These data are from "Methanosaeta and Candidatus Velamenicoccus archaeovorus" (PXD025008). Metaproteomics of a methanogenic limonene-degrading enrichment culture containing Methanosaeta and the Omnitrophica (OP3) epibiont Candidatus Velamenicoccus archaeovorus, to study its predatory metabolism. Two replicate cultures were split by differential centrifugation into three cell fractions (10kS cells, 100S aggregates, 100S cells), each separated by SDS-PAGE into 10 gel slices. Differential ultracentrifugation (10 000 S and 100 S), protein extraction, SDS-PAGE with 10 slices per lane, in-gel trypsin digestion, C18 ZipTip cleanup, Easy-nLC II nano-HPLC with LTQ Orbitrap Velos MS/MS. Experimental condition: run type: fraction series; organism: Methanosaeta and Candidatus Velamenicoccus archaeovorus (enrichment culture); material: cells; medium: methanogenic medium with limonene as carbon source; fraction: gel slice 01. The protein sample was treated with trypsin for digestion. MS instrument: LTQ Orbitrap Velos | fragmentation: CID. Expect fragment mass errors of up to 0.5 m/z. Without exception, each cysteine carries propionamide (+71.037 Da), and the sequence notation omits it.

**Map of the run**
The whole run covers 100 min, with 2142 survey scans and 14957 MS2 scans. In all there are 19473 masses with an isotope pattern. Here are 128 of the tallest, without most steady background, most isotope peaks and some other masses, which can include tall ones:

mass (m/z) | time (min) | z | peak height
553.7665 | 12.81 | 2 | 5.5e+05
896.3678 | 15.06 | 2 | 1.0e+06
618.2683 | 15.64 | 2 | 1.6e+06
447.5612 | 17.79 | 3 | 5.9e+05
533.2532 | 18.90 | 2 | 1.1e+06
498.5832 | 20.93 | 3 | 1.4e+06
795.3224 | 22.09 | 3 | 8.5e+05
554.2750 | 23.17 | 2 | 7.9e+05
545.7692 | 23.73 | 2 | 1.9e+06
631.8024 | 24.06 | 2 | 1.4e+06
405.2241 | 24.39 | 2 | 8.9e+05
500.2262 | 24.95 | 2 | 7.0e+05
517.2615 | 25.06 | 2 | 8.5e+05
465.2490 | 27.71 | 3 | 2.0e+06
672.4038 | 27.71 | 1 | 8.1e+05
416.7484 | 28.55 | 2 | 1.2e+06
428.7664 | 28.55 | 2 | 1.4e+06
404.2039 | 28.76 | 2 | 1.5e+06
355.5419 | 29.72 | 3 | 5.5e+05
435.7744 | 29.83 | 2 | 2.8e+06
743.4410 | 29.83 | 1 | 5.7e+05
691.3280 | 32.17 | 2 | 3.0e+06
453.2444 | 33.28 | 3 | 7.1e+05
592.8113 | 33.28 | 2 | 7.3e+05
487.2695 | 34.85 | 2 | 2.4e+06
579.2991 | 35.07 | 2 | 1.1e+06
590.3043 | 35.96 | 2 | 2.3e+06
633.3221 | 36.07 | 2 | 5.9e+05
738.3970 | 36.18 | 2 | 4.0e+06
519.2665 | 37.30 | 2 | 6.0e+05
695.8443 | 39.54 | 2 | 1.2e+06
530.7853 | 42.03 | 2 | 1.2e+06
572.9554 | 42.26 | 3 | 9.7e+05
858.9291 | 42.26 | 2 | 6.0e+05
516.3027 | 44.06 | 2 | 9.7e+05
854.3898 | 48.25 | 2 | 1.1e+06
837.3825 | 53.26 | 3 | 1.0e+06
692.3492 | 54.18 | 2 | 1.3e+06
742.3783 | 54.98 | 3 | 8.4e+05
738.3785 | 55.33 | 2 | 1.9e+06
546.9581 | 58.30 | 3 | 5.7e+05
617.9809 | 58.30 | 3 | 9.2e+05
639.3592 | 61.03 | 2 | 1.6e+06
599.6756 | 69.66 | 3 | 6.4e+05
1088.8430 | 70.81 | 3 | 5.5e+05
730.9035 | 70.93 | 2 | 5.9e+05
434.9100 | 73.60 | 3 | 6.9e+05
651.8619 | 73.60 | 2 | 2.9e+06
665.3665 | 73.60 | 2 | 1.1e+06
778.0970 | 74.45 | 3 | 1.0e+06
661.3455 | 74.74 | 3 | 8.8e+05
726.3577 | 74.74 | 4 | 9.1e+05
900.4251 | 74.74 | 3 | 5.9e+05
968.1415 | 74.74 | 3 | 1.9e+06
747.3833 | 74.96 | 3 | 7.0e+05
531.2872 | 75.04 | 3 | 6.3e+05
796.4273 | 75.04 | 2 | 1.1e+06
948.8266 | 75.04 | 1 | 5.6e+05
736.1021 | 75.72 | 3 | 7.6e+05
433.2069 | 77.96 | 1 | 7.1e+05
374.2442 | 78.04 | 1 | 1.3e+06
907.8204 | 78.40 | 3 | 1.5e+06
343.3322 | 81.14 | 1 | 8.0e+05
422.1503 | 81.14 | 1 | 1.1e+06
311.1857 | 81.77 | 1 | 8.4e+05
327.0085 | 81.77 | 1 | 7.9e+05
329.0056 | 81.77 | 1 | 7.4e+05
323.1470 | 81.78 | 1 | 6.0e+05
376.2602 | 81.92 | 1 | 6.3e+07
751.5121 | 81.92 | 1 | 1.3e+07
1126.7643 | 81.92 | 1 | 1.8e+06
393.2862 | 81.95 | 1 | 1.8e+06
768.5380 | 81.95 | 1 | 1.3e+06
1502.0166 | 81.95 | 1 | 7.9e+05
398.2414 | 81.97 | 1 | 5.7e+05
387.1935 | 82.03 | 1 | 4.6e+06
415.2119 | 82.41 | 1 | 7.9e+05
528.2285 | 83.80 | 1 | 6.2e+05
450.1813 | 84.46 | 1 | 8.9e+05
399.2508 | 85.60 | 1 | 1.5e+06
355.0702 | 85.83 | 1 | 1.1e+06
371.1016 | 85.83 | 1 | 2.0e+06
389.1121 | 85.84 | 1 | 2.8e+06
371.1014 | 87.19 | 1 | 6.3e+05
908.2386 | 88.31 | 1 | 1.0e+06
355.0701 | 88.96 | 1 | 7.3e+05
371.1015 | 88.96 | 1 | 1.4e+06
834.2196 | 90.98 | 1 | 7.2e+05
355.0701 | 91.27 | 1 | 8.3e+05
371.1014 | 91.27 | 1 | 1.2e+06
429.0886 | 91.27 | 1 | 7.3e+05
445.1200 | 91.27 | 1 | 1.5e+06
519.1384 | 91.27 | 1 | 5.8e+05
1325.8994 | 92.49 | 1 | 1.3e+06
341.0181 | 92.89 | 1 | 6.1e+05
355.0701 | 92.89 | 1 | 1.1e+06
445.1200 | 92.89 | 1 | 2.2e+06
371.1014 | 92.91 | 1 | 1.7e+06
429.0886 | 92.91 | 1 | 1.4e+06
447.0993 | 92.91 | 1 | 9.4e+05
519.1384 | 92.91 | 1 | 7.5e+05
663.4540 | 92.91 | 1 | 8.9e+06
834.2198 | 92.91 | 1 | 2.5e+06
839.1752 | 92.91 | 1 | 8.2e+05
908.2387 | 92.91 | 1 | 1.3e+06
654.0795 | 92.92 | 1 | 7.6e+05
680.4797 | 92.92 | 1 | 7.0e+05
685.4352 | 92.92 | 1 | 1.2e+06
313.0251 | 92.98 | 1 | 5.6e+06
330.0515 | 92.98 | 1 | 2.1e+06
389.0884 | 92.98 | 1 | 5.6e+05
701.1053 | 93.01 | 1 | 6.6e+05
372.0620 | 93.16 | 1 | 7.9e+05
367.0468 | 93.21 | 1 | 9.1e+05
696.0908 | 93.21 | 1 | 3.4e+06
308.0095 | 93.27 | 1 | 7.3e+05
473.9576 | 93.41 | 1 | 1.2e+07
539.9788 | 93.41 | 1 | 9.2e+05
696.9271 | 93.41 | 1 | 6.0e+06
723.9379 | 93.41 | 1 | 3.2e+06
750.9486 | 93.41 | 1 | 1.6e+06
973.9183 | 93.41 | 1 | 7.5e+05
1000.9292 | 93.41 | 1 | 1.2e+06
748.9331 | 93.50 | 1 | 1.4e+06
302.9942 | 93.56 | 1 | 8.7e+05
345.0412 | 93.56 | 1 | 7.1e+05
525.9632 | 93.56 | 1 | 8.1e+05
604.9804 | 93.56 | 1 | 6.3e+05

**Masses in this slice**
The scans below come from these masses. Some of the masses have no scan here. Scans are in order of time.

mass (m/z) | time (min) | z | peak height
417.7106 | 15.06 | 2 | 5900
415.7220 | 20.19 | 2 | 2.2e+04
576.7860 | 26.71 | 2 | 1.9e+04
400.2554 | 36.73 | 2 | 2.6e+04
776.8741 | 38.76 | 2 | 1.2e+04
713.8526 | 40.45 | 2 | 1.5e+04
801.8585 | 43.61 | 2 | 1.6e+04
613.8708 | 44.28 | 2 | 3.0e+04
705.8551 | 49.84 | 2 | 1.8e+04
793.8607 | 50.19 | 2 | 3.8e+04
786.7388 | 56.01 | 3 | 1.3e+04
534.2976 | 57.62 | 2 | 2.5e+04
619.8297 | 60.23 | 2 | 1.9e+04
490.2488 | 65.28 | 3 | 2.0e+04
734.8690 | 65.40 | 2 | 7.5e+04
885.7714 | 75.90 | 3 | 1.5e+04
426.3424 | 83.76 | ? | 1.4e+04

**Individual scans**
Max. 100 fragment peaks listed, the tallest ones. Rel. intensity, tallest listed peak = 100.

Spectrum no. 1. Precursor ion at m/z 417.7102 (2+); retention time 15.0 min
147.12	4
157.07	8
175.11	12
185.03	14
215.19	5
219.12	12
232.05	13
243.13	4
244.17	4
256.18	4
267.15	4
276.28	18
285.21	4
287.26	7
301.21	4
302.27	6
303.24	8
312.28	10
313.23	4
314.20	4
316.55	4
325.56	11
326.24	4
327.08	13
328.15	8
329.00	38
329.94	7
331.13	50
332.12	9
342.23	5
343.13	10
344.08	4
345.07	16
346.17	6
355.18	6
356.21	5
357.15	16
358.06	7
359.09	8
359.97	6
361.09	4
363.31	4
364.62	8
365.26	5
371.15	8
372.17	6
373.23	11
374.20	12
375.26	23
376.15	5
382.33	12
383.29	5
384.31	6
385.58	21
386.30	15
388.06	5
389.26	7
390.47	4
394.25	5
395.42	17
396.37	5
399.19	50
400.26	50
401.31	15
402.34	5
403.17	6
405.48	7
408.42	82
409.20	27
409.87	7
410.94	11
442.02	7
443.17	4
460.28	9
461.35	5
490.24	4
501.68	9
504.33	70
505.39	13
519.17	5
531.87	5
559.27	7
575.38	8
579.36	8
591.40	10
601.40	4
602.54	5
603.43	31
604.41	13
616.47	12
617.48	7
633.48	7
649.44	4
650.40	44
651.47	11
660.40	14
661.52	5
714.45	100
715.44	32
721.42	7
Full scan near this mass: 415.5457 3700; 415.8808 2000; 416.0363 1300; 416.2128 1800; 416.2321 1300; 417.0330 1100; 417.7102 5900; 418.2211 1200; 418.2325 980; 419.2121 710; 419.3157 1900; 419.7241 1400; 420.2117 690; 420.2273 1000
Best match: CGVEVTR [confident, 98%]
Ion assignments:
m/z 147.12: a1+
m/z 175.11: y1+
m/z 232.05: b2+
m/z 276.28: y2+
m/z 303.24: a3+
m/z 331.13: b3+
m/z 375.26: y3+
m/z 376.15: y3+ iso1
m/z 408.42: precursor-H2O++
m/z 460.28: b4+
m/z 504.33: y4+
m/z 505.39: y4+ iso1
m/z 559.27: b5+
m/z 603.43: y5+
m/z 604.41: y5+ iso1
m/z 660.40: y6+
m/z 661.52: y6+ iso1

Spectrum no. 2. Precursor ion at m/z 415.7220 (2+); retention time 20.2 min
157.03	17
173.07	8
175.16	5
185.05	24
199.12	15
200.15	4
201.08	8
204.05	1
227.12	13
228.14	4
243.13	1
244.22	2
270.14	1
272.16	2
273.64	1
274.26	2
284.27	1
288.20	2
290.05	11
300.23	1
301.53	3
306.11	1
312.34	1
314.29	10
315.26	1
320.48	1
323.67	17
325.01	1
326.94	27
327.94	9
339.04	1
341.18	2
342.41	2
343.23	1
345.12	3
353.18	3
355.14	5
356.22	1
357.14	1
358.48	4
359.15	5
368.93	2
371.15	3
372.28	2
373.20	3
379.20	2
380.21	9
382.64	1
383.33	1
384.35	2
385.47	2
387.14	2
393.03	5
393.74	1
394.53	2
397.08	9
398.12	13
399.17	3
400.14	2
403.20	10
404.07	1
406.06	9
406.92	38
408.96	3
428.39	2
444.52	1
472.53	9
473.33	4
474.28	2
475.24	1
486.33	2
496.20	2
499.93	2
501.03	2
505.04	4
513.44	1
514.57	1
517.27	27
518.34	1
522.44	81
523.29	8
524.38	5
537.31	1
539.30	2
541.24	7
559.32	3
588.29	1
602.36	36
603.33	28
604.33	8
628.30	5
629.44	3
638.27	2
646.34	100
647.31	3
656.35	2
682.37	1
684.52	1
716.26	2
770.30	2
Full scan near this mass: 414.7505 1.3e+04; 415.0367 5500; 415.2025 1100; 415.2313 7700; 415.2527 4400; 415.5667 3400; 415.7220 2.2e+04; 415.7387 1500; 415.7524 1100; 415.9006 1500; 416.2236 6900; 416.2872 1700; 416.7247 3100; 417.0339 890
Best match: ALENIDR [confident, 99%]
Ion assignments:
m/z 157.03: a2+ or y1-H2O+
m/z 175.16: y1+
m/z 185.05: b2+
m/z 290.05: y2+
m/z 314.29: b3+
m/z 323.67: y5++
m/z 380.21: y6++
m/z 403.20: y3+
m/z 404.07: y3+ iso1
m/z 406.92: precursor-H2O++
m/z 517.27: y4+
m/z 518.34: y4+ iso1
m/z 541.24: b5+
m/z 646.34: y5+
m/z 647.31: y5+ iso1
m/z 656.35: b6+

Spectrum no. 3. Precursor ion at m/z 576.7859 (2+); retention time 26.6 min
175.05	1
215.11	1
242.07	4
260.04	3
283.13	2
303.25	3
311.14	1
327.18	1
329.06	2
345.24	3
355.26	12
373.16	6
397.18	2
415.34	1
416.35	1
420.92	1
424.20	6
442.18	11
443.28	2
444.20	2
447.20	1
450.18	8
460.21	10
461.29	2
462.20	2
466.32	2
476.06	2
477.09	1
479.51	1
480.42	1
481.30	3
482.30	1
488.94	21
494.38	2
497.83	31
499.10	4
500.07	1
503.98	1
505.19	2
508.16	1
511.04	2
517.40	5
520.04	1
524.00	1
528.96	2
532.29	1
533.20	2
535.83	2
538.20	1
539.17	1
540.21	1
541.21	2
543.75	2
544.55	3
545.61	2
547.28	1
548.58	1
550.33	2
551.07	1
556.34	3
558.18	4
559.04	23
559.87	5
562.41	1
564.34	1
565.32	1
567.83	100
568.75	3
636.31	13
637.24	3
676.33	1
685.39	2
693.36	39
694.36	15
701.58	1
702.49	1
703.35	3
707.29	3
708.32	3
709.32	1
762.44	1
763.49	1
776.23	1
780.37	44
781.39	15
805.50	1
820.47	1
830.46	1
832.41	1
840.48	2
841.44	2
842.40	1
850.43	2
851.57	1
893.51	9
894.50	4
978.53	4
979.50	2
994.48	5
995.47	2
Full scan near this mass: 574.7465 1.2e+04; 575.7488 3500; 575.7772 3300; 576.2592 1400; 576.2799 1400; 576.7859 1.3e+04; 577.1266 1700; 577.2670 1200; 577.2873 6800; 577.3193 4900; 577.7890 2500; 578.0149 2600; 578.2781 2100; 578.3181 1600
Best match: SATLSGGEFQR [confident, 99%]
Ion assignments:
m/z 242.07: b3-H2O+
m/z 260.04: b3+
m/z 303.25: y2+
m/z 345.24: a4+
m/z 355.26: b4-H2O+
m/z 373.16: b4+
m/z 442.18: b5-H2O+
m/z 443.28: b5-H2O+ iso1
m/z 450.18: y3+
m/z 460.21: b5+
m/z 461.29: b5+ iso1
m/z 488.94: y9-H2O++
m/z 497.83: y9++
m/z 517.40: b6+
m/z 556.34: b7-H2O+
m/z 567.83: precursor-H2O++
m/z 636.31: y5+
m/z 637.24: y5+ iso1
m/z 685.39: b8-H2O+
m/z 693.36: y6+
m/z 694.36: y6+ iso1
m/z 703.35: b8+
m/z 780.37: y7+
m/z 781.39: y7+ iso1
m/z 893.51: y8+
m/z 894.50: y8+ iso1
m/z 978.53: b10+
m/z 979.50: b10+ iso1
m/z 994.48: y9+
m/z 995.47: y9+ iso1

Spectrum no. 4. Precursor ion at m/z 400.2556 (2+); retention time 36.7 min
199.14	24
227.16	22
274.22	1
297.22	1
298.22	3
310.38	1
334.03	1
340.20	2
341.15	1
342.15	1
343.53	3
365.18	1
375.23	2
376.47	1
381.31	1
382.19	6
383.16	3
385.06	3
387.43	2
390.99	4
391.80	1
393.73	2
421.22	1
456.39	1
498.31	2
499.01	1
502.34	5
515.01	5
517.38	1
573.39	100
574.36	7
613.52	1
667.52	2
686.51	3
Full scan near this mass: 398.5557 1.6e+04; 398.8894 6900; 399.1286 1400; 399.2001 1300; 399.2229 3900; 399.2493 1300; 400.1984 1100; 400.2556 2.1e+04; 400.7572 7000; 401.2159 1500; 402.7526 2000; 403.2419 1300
Best match: IIADLVR [confident, 99%]
Ion assignments:
m/z 199.14: a2+
m/z 227.16: b2+
m/z 298.22: b3+
m/z 387.43: y3+
m/z 498.31: a5+
m/z 502.34: y4+
m/z 573.39: y5+
m/z 574.36: y5+ iso1
m/z 686.51: y6+

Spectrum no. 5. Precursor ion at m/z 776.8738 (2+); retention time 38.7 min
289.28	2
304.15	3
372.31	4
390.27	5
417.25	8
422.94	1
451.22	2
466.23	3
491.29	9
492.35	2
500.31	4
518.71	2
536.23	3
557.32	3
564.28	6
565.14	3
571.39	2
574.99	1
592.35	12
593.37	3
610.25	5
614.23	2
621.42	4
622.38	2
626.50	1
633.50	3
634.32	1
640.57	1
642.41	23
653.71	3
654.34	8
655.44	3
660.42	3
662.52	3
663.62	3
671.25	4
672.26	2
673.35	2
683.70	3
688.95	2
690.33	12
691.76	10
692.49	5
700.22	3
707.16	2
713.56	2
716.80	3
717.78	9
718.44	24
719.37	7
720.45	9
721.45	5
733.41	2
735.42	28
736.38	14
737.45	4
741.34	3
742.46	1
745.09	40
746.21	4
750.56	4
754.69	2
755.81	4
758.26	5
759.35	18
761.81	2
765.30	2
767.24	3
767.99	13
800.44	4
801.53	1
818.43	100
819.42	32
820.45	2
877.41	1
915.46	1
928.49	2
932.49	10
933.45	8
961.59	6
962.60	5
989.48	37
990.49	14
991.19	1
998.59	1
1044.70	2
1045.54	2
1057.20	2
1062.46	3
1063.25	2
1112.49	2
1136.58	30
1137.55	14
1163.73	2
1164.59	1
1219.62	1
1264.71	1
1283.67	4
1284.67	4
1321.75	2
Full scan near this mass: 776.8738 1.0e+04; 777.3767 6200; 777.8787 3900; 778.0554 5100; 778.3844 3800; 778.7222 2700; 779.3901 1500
Best match: IGVM[Oxidation]FGNPETTTGGR [confident, 99%]
Ion assignments:
m/z 289.28: y3+
m/z 372.31: y4-H2O+
m/z 390.27: y4+
m/z 417.25: b4+
m/z 491.29: y5+
m/z 492.35: y5+ iso1
m/z 536.23: a5+
m/z 564.28: b5+
m/z 565.14: b5+ iso1
m/z 592.35: y6+
m/z 621.42: b6+
m/z 622.38: b6+ iso1
m/z 642.41: y12++
m/z 691.76: y13++
m/z 718.44: b7-NH3+
m/z 719.37: b7-NH3+ iso1
m/z 720.45: y14++
m/z 735.42: b7+
m/z 736.38: b7+ iso1
m/z 767.99: precursor-H2O++
m/z 800.44: y8-H2O+
m/z 801.53: y8-H2O+ iso1
m/z 818.43: y8+
m/z 819.42: y8+ iso1
m/z 932.49: y9+
m/z 961.59: b9+
m/z 962.60: b9+ iso1
m/z 989.48: y10+
m/z 990.49: y10+ iso1
m/z 1062.46: b10+
m/z 1136.58: y11+
m/z 1137.55: y11+ iso1
m/z 1283.67: y12+
m/z 1284.67: y12+ iso1

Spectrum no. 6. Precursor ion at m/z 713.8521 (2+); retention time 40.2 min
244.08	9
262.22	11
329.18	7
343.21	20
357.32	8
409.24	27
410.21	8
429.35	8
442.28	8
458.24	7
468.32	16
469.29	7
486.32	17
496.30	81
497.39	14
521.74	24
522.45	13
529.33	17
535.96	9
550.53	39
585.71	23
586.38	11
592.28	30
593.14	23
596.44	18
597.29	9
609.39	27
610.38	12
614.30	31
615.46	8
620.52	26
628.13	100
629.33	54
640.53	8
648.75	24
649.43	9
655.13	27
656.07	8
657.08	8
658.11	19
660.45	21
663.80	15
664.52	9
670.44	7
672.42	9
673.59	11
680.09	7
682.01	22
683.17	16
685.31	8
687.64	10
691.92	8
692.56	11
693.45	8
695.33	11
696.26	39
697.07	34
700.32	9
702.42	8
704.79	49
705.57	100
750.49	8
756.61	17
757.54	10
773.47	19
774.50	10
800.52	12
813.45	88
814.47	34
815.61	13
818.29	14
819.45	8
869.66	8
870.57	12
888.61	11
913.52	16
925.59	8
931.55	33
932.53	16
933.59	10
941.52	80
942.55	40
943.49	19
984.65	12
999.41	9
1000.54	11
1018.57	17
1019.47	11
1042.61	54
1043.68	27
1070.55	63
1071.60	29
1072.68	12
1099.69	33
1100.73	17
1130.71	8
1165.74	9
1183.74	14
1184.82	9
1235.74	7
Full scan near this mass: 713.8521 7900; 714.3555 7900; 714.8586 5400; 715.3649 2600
Best match: TAALEQGM[Oxidation]ISFSR [confident, 99%]
Ion assignments:
m/z 244.08: b3+
m/z 262.22: y2+
m/z 329.18: a4+
m/z 357.32: b4+
m/z 409.24: y3+
m/z 410.21: y3+ iso1
m/z 458.24: a5+
m/z 468.32: b5-H2O+
m/z 486.32: b5+
m/z 496.30: y4+
m/z 497.39: y4+ iso1
m/z 535.96: y9++
m/z 586.38: a6+
m/z 596.44: b6-H2O+
m/z 609.39: y5+
m/z 610.38: y5+ iso1
m/z 614.30: b6+
m/z 615.46: b6+ iso1
m/z 628.13: y11++
m/z 704.79: precursor-H2O++
m/z 813.45: y7+
m/z 814.47: y7+ iso1
m/z 913.52: b9-H2O+
m/z 931.55: b9+
m/z 932.53: b9+ iso1
m/z 941.52: y8+
m/z 942.55: y8+ iso1
m/z 1000.54: b10-H2O+
m/z 1018.57: b10+
m/z 1019.47: b10+ iso1
m/z 1070.55: y9+
m/z 1071.60: y9+ iso1
m/z 1183.74: y10+
m/z 1184.82: y10+ iso1
m/z 1235.74: b12-NH3+

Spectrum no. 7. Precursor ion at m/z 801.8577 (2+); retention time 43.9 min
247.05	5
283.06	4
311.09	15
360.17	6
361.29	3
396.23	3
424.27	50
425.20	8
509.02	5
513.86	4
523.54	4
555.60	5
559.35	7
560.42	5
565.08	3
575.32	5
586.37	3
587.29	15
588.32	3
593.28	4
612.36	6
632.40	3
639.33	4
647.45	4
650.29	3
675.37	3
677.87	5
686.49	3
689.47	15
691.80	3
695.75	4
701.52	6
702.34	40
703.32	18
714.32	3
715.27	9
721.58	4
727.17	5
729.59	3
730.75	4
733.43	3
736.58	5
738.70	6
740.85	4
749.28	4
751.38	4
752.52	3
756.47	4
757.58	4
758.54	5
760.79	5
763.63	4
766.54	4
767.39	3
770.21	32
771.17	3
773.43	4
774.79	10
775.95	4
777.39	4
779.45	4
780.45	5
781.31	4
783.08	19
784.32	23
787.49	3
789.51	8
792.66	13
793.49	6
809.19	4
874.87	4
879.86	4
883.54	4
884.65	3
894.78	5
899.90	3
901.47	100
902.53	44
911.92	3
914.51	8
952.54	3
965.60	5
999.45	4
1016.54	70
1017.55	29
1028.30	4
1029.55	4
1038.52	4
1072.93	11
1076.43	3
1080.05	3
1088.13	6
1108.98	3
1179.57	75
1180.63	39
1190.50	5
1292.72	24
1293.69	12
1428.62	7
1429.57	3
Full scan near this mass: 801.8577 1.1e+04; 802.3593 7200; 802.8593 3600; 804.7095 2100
Best match: M[Oxidation]YLYDPDGGGTELR [confident, 99%]
Ion assignments:
m/z 311.09: b2+
m/z 396.23: a3+
m/z 424.27: b3+
m/z 425.20: b3+ iso1
m/z 559.35: a4+
m/z 575.32: y5+
m/z 587.29: b4+
m/z 588.32: b4+ iso1
m/z 632.40: y6+
m/z 689.47: y7+
m/z 702.34: b5+
m/z 703.32: b5+ iso1
m/z 787.49: y8-NH3+
m/z 792.66: precursor-H2O++
m/z 883.54: y9-H2O+
m/z 884.65: y9-H2O+ iso1
m/z 901.47: y9+
m/z 902.53: y9+ iso1
m/z 914.51: b7+
m/z 999.45: y10-NH3+
m/z 1016.54: y10+
m/z 1017.55: y10+ iso1
m/z 1179.57: y11+
m/z 1180.63: y11+ iso1
m/z 1292.72: y12+
m/z 1293.69: y12+ iso1
m/z 1428.62: b13+
m/z 1429.57: b13+ iso1

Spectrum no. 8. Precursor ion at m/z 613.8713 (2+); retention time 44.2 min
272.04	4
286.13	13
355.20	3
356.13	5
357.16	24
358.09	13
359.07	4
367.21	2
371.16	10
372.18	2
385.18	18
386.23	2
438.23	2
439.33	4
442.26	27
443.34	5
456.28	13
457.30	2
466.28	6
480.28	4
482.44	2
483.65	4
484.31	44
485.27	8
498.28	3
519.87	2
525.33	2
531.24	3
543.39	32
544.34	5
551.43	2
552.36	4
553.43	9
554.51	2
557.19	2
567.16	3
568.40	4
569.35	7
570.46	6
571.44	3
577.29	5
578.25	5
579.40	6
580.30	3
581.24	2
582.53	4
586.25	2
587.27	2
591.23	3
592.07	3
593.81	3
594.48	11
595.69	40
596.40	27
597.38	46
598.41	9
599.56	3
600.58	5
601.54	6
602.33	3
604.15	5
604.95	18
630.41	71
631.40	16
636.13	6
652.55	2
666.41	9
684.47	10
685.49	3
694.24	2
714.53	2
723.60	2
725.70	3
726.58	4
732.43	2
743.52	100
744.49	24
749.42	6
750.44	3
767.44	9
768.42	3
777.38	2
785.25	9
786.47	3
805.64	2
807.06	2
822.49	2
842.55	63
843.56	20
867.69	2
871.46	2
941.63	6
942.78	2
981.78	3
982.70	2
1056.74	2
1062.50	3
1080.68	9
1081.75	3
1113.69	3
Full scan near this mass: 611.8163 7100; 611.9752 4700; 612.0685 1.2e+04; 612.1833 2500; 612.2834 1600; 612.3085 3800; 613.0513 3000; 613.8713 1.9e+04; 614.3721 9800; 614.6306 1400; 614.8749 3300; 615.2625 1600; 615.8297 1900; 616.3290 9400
Best match: IGDVVLSTPVVK [confident, 99%]
Ion assignments:
m/z 286.13: b3+
m/z 357.16: a4+
m/z 367.21: b4-H2O+
m/z 385.18: b4+
m/z 386.23: b4+ iso1
m/z 442.26: y4+
m/z 443.34: y4+ iso1
m/z 456.28: a5+
m/z 466.28: b5-H2O+
m/z 484.31: b5+
m/z 485.27: b5+ iso1
m/z 525.33: y5-H2O+
m/z 543.39: y5+
m/z 544.34: y5+ iso1
m/z 569.35: a6+
m/z 579.40: b6-H2O+
m/z 597.38: b6+
m/z 598.41: b6+ iso1
m/z 604.95: precursor-H2O++
m/z 630.41: y6+
m/z 631.40: y6+ iso1
m/z 666.41: b7-H2O+
m/z 684.47: b7+
m/z 685.49: b7+ iso1
m/z 743.52: y7+
m/z 744.49: y7+ iso1
m/z 767.44: b8-H2O+
m/z 768.42: b8-H2O+ iso1
m/z 842.55: y8+
m/z 843.56: y8+ iso1
m/z 941.63: y9+
m/z 942.78: y9+ iso1
m/z 1080.68: b11+
m/z 1081.75: b11+ iso1
m/z 1113.69: y11+

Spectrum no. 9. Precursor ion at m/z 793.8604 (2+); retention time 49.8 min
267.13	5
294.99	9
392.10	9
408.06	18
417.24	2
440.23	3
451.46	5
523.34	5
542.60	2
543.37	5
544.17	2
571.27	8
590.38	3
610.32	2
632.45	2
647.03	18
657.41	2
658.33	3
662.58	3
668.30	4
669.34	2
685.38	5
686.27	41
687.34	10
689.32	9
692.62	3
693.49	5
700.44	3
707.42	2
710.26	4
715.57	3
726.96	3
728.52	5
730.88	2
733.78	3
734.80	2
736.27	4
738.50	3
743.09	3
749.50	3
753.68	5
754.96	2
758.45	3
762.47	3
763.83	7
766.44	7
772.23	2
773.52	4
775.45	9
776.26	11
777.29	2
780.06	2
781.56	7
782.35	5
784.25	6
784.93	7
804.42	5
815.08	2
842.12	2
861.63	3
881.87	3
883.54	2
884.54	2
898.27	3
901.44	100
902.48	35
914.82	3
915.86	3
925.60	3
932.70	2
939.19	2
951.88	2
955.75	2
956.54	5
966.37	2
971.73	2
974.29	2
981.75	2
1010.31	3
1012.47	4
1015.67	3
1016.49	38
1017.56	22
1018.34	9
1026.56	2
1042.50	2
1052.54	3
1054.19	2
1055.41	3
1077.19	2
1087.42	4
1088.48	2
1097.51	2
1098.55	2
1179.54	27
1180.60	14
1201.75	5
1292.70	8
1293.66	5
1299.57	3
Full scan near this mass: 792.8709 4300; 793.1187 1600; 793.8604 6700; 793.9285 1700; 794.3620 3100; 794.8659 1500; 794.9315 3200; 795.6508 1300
Against scan 7, this peptide measures about 15.99 Da lighter. Shared peaks include scan 7's y6+, y7+, y9+, y10+, y11+ and y12+. Shifted by that mass: scan 7's b2+ to 294.99, b3+ to 408.06, b4+ to 571.27, b5+ to 686.27, b7+ to 898.27.
Best match: MYLYDPDGGGTELR [confident, 99%]
Ion assignments:
m/z 267.13: a2+
m/z 294.99: b2+
m/z 408.06: b3+
m/z 417.24: y3+
m/z 571.27: b4+
m/z 632.45: y6+
m/z 647.03: y12++
m/z 658.33: a5+
m/z 668.30: b5-H2O+
m/z 686.27: b5+
m/z 687.34: b5+ iso1
m/z 689.32: y7+
m/z 804.42: y8+
m/z 898.27: b7+
m/z 901.44: y9+
m/z 902.48: y9+ iso1
m/z 1012.47: b9+
m/z 1016.49: y10+
m/z 1017.56: y10+ iso1
m/z 1179.54: y11+
m/z 1180.60: y11+ iso1
m/z 1292.70: y12+
m/z 1293.66: y12+ iso1
m/z 1299.57: b12+

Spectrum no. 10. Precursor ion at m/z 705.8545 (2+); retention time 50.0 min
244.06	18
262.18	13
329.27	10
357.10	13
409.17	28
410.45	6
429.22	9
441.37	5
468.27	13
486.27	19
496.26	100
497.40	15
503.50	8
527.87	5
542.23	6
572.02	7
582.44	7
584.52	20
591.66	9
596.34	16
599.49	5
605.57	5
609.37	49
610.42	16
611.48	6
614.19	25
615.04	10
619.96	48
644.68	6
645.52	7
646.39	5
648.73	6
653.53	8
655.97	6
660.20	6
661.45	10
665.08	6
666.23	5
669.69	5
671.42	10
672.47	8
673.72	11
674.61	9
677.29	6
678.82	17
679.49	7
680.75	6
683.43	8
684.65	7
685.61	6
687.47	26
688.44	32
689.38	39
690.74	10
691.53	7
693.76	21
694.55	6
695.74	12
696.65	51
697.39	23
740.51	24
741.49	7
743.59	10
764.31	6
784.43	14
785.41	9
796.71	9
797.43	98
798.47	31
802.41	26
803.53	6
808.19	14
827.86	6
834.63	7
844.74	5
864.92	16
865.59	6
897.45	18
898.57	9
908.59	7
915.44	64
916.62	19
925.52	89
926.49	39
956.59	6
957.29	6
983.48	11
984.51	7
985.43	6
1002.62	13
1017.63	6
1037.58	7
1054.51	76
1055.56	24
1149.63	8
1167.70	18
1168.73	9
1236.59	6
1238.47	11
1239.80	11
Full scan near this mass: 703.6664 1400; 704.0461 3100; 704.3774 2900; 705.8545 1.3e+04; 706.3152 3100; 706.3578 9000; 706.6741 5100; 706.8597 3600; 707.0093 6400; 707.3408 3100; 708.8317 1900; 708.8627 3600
Against scan 6, this peptide measures about 16.00 Da lighter. The peaks in common include that scan's b3+, b4+, b5+, b6+, y2+, y3+, y4+ and y5+. Moved by the same mass: that scan's b9+ to 915.44, b10+ to 1002.62, y7+ to 797.43, y8+ to 925.52, y9+ to 1054.51.
Best match: TAALEQGMISFSR [confident, 99%]
Ion assignments:
m/z 244.06: b3+
m/z 262.18: y2+
m/z 329.27: a4+
m/z 357.10: b4+
m/z 409.17: y3+
m/z 468.27: b5-H2O+
m/z 486.27: b5+
m/z 496.26: y4+
m/z 497.40: y4+ iso1
m/z 527.87: y9++
m/z 584.52: y10++
m/z 596.34: b6-H2O+
m/z 609.37: y5+
m/z 610.42: y5+ iso1
m/z 614.19: b6+
m/z 615.04: b6+ iso1
m/z 619.96: y11++
m/z 671.42: b7+
m/z 696.65: precursor-H2O++
m/z 740.51: y6+
m/z 741.49: y6+ iso1
m/z 784.43: b8-H2O+
m/z 797.43: y7+
m/z 798.47: y7+ iso1
m/z 802.41: b8+
m/z 803.53: b8+ iso1
m/z 897.45: b9-H2O+
m/z 898.57: b9-H2O+ iso1
m/z 915.44: b9+
m/z 916.62: b9+ iso1
m/z 925.52: y8+
m/z 926.49: y8+ iso1
m/z 1002.62: b10+
m/z 1037.58: y9-NH3+
m/z 1054.51: y9+
m/z 1055.56: y9+ iso1
m/z 1149.63: b11+
m/z 1167.70: y10+
m/z 1168.73: y10+ iso1
m/z 1236.59: b12+

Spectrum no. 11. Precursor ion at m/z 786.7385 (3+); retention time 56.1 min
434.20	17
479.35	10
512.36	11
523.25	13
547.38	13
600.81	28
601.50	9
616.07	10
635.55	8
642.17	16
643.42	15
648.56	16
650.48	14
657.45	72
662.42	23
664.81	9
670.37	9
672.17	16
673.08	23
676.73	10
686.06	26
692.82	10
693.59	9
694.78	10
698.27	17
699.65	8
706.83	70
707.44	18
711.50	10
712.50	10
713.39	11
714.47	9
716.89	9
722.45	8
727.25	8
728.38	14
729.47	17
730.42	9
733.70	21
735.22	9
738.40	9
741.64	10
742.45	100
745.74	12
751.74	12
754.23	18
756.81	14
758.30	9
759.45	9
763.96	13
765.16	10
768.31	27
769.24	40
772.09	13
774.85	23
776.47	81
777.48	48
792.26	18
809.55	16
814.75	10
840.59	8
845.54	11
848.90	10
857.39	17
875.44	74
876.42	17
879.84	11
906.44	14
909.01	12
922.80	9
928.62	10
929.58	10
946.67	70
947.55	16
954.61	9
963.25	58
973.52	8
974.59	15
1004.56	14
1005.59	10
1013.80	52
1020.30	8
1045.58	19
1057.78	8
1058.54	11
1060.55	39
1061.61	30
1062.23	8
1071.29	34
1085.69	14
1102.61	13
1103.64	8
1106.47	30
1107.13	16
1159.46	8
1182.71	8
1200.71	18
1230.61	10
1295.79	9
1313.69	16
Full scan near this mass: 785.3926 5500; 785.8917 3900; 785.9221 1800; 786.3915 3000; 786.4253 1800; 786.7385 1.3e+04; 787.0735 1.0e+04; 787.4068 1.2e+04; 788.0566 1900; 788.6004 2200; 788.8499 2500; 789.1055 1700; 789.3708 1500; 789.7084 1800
Best match: AAIEENTKDIDIVAVNDLTDAK [confident, 99%]
Ion assignments:
m/z 434.20: y4+
m/z 547.38: y5+
m/z 657.45: b12++
m/z 662.42: y6+
m/z 706.83: b13++
m/z 729.47: b7+
m/z 730.42: b7+ iso1
m/z 742.45: b14++
m/z 751.74: y14++
m/z 759.45: y7-NH3+
m/z 776.47: y7+
m/z 777.48: y7+ iso1
m/z 792.26: b15++
m/z 875.44: y8+
m/z 876.42: y8+ iso1
m/z 946.67: y9+
m/z 947.55: y9+ iso1
m/z 963.25: b18++
m/z 1013.80: b19++
m/z 1045.58: y10+
m/z 1071.29: b20++
m/z 1085.69: b10+
m/z 1200.71: b11+
m/z 1313.69: b12+

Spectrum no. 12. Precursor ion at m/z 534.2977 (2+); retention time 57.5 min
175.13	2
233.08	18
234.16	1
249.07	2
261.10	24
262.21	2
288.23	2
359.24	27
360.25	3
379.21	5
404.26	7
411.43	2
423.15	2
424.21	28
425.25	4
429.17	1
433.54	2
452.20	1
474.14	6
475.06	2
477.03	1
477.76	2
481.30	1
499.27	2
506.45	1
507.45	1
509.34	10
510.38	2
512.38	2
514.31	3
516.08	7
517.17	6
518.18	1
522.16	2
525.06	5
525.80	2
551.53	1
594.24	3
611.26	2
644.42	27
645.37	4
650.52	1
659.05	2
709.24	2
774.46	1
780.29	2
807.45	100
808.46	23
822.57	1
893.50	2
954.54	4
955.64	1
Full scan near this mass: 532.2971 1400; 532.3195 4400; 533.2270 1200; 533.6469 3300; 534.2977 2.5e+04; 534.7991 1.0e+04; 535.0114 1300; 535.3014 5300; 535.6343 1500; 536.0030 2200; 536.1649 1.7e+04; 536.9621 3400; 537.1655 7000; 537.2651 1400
Best match: IFYIGDALR [confident, 99%]
Ion assignments:
m/z 175.13: y1+
m/z 233.08: a2+
m/z 261.10: b2+
m/z 288.23: y2+
m/z 359.24: y3+
m/z 360.25: y3+ iso1
m/z 404.26: y7++
m/z 424.21: b3+
m/z 425.25: b3+ iso1
m/z 474.14: y4+
m/z 475.06: y4+ iso1
m/z 477.76: y8++
m/z 509.34: a4+
m/z 514.31: y5-NH3+
m/z 594.24: b5+
m/z 644.42: y6+
m/z 645.37: y6+ iso1
m/z 807.45: y7+
m/z 808.46: y7+ iso1
m/z 893.50: b8+
m/z 954.54: y8+
m/z 955.64: y8+ iso1

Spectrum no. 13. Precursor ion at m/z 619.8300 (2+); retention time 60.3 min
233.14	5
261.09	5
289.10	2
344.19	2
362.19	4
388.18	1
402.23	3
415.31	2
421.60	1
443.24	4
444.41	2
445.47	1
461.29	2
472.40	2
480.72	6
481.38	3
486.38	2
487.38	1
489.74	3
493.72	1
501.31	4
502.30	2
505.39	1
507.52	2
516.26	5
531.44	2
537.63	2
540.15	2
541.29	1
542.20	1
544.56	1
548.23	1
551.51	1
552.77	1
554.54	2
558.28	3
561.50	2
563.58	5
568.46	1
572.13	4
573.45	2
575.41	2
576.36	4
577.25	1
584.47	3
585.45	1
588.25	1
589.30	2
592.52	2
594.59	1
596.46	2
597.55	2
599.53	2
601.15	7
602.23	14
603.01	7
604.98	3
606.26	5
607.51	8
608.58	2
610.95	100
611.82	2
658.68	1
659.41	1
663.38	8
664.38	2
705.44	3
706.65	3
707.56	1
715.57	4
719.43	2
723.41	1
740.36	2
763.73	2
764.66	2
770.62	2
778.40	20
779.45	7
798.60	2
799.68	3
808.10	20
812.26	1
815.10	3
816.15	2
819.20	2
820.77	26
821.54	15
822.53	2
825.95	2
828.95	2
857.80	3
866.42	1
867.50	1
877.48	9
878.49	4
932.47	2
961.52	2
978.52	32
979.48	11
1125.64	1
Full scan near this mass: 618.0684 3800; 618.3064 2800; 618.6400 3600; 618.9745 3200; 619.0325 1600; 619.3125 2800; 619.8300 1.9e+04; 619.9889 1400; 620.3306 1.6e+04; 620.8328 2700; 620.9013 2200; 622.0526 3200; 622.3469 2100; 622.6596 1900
Best match: IFTVDFNLNR [confident, 99%]
Ion assignments:
m/z 233.14: a2+
m/z 261.09: b2+
m/z 344.19: b3-H2O+
m/z 362.19: b3+
m/z 402.23: y3+
m/z 443.24: b4-H2O+
m/z 489.74: y8++
m/z 516.26: y4+
m/z 558.28: b5-H2O+
m/z 576.36: b5+
m/z 577.25: b5+ iso1
m/z 610.95: precursor-H2O++
m/z 663.38: y5+
m/z 664.38: y5+ iso1
m/z 705.44: b6-H2O+
m/z 778.40: y6+
m/z 779.45: y6+ iso1
m/z 877.48: y7+
m/z 878.49: y7+ iso1
m/z 978.52: y8+
m/z 979.48: y8+ iso1

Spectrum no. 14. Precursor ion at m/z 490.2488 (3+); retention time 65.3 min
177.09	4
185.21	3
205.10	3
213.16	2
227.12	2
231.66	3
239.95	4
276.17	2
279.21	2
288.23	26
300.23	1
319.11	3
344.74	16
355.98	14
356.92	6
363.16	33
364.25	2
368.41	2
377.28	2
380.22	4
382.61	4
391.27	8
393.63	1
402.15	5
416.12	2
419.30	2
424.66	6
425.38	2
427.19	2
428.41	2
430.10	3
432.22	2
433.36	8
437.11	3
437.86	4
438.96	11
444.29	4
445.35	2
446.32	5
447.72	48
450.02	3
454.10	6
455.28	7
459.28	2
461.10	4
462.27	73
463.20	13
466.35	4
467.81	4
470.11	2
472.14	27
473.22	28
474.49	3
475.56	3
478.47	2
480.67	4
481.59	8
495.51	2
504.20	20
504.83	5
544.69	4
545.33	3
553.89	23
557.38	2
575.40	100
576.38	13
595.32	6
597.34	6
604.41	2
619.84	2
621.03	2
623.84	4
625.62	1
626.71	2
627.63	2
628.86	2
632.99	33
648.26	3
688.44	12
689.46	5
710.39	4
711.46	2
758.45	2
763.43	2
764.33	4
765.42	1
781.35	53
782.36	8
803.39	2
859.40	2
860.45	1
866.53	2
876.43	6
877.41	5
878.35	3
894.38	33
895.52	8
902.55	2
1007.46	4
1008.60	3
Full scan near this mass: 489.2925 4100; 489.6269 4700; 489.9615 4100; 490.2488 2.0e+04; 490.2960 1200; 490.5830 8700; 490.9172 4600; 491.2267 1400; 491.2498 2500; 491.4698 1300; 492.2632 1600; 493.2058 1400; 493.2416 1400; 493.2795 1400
Best match: GFNFEDAILVSEK [confident, 99%]
Ion assignments:
m/z 177.09: a2+
m/z 205.10: b2+
m/z 288.23: y5++
m/z 319.11: b3+
m/z 344.74: y6++
m/z 355.98: b6++
m/z 363.16: y3+
m/z 364.25: y3+ iso1
m/z 380.22: y7++
m/z 437.86: y8++
m/z 438.96: b8-H2O++
m/z 444.29: y4-H2O+
m/z 447.72: b8++
m/z 462.27: y4+
m/z 463.20: y4+ iso1
m/z 466.35: b4+
m/z 504.20: b9++
m/z 553.89: b10++
m/z 575.40: y5+
m/z 576.38: y5+ iso1
m/z 595.32: b5+
m/z 597.34: b11++
m/z 632.99: y11++
m/z 688.44: y6+
m/z 689.46: y6+ iso1
m/z 710.39: b6+
m/z 711.46: b6+ iso1
m/z 781.35: b7+
m/z 782.36: b7+ iso1
m/z 876.43: b8-H2O+
m/z 894.38: b8+
m/z 895.52: b8+ iso1
m/z 1007.46: b9+
m/z 1008.60: b9+ iso1

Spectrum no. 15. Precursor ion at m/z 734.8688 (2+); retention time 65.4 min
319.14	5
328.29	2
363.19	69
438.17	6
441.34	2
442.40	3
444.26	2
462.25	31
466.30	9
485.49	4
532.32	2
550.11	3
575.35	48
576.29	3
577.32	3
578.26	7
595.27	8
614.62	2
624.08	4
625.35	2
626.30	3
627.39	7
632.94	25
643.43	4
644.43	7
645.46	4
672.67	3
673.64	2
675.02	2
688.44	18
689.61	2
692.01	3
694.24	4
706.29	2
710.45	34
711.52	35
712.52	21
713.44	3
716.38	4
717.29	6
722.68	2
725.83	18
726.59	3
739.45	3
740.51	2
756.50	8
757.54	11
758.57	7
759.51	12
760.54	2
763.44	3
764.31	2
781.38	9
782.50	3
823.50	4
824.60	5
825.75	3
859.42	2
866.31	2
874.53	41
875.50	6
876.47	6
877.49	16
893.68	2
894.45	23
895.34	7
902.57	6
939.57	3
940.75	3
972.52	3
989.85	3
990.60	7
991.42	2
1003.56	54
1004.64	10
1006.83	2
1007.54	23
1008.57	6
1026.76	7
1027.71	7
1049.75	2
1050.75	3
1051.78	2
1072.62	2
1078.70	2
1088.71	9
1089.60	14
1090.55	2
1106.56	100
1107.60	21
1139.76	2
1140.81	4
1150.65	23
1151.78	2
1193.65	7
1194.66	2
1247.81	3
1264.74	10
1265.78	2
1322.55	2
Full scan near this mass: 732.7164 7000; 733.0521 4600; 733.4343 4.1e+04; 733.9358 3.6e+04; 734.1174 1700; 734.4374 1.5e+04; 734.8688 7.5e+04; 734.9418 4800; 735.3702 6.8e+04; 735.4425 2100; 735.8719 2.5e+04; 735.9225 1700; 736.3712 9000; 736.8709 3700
The same neutral mass as scan 14, in a different charge state and at about the same time. Recurring here: that scan's b7+, b8+, b9+, y3+, y4+, y5+, y6+ and y11++.
Best match: GFNFEDAILVSEK [confident, 99%]
Ion assignments:
m/z 319.14: b3+
m/z 363.19: y3+
m/z 462.25: y4+
m/z 466.30: b4+
m/z 575.35: y5+
m/z 576.29: y5+ iso1
m/z 578.26: b5-NH3+
m/z 595.27: b5+
m/z 632.94: y11++
m/z 688.44: y6+
m/z 689.61: y6+ iso1
m/z 710.45: b6+
m/z 725.83: precursor-H2O++
m/z 759.51: y7+
m/z 760.54: y7+ iso1
m/z 763.44: b7-H2O+
m/z 781.38: b7+
m/z 782.50: b7+ iso1
m/z 874.53: y8+
m/z 875.50: y8+ iso1
m/z 876.47: b8-H2O+
m/z 877.49: b8-NH3+
m/z 894.45: b8+
m/z 895.34: b8+ iso1
m/z 1003.56: y9+
m/z 1004.64: y9+ iso1
m/z 1007.54: b9+
m/z 1008.57: b9+ iso1
m/z 1088.71: b10-H2O+
m/z 1089.60: b10-NH3+
m/z 1090.55: b10-NH3+ iso1
m/z 1106.56: b10+
m/z 1107.60: b10+ iso1
m/z 1150.65: y10+
m/z 1151.78: y10+ iso1
m/z 1193.65: b11+
m/z 1194.66: b11+ iso1
m/z 1264.74: y11+
m/z 1265.78: y11+ iso1

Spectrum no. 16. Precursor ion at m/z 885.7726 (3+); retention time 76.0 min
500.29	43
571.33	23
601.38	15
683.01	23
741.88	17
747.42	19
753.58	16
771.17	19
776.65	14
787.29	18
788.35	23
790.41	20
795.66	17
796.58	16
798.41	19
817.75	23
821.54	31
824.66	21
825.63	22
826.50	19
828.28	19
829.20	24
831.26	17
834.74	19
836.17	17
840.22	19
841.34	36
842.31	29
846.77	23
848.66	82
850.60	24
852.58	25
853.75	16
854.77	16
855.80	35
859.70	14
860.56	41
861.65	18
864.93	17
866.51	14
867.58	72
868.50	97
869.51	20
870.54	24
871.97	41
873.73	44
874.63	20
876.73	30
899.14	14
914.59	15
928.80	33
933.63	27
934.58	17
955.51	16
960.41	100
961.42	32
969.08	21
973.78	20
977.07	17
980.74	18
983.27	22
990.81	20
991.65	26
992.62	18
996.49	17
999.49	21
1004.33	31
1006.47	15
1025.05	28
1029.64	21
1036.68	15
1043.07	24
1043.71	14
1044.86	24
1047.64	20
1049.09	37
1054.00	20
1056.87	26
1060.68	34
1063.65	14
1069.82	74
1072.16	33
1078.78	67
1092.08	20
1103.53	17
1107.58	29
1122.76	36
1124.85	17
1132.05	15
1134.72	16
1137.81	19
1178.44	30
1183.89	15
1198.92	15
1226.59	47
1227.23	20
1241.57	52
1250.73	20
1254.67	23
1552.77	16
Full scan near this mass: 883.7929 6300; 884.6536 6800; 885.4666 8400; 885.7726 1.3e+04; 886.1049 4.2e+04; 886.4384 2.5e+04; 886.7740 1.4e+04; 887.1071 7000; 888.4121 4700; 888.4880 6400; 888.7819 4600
Best match: EIDWFVGISDYPFLIDSSAPEVR [fairly confident, 90%]
Ion assignments:
m/z 500.29: y4+
m/z 571.33: y5+
m/z 747.42: y13++
m/z 790.41: b6+
m/z 848.66: y15++
m/z 860.56: y8+
m/z 861.65: y8+ iso1
m/z 933.63: y17++
m/z 960.41: b8+
m/z 961.42: b8+ iso1
m/z 983.27: y18++
m/z 999.49: b17++
m/z 1043.07: b18++
m/z 1047.64: b9+ or y19-H2O++
m/z 1056.87: y19++
m/z 1078.78: b19++
m/z 1241.57: b22++

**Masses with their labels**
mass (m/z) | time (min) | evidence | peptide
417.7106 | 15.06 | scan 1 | CGVEVTR
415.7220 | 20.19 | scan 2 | ALENIDR
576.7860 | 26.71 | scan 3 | SATLSGGEFQR
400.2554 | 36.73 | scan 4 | IIADLVR
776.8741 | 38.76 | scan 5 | IGVM[Oxidation]FGNPETTTGGR
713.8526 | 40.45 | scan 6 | TAALEQGM[Oxidation]ISFSR
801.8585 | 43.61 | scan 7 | M[Oxidation]YLYDPDGGGTELR
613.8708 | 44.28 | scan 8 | IGDVVLSTPVVK
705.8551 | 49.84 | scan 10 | TAALEQGMISFSR
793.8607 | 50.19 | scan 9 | MYLYDPDGGGTELR
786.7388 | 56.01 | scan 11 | AAIEENTKDIDIVAVNDLTDAK
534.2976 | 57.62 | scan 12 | IFYIGDALR
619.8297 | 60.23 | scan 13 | IFTVDFNLNR
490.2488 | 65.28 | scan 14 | GFNFEDAILVSEK
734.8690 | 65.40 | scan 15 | GFNFEDAILVSEK
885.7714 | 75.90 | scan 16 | EIDWFVGISDYPFLIDSSAPEVR
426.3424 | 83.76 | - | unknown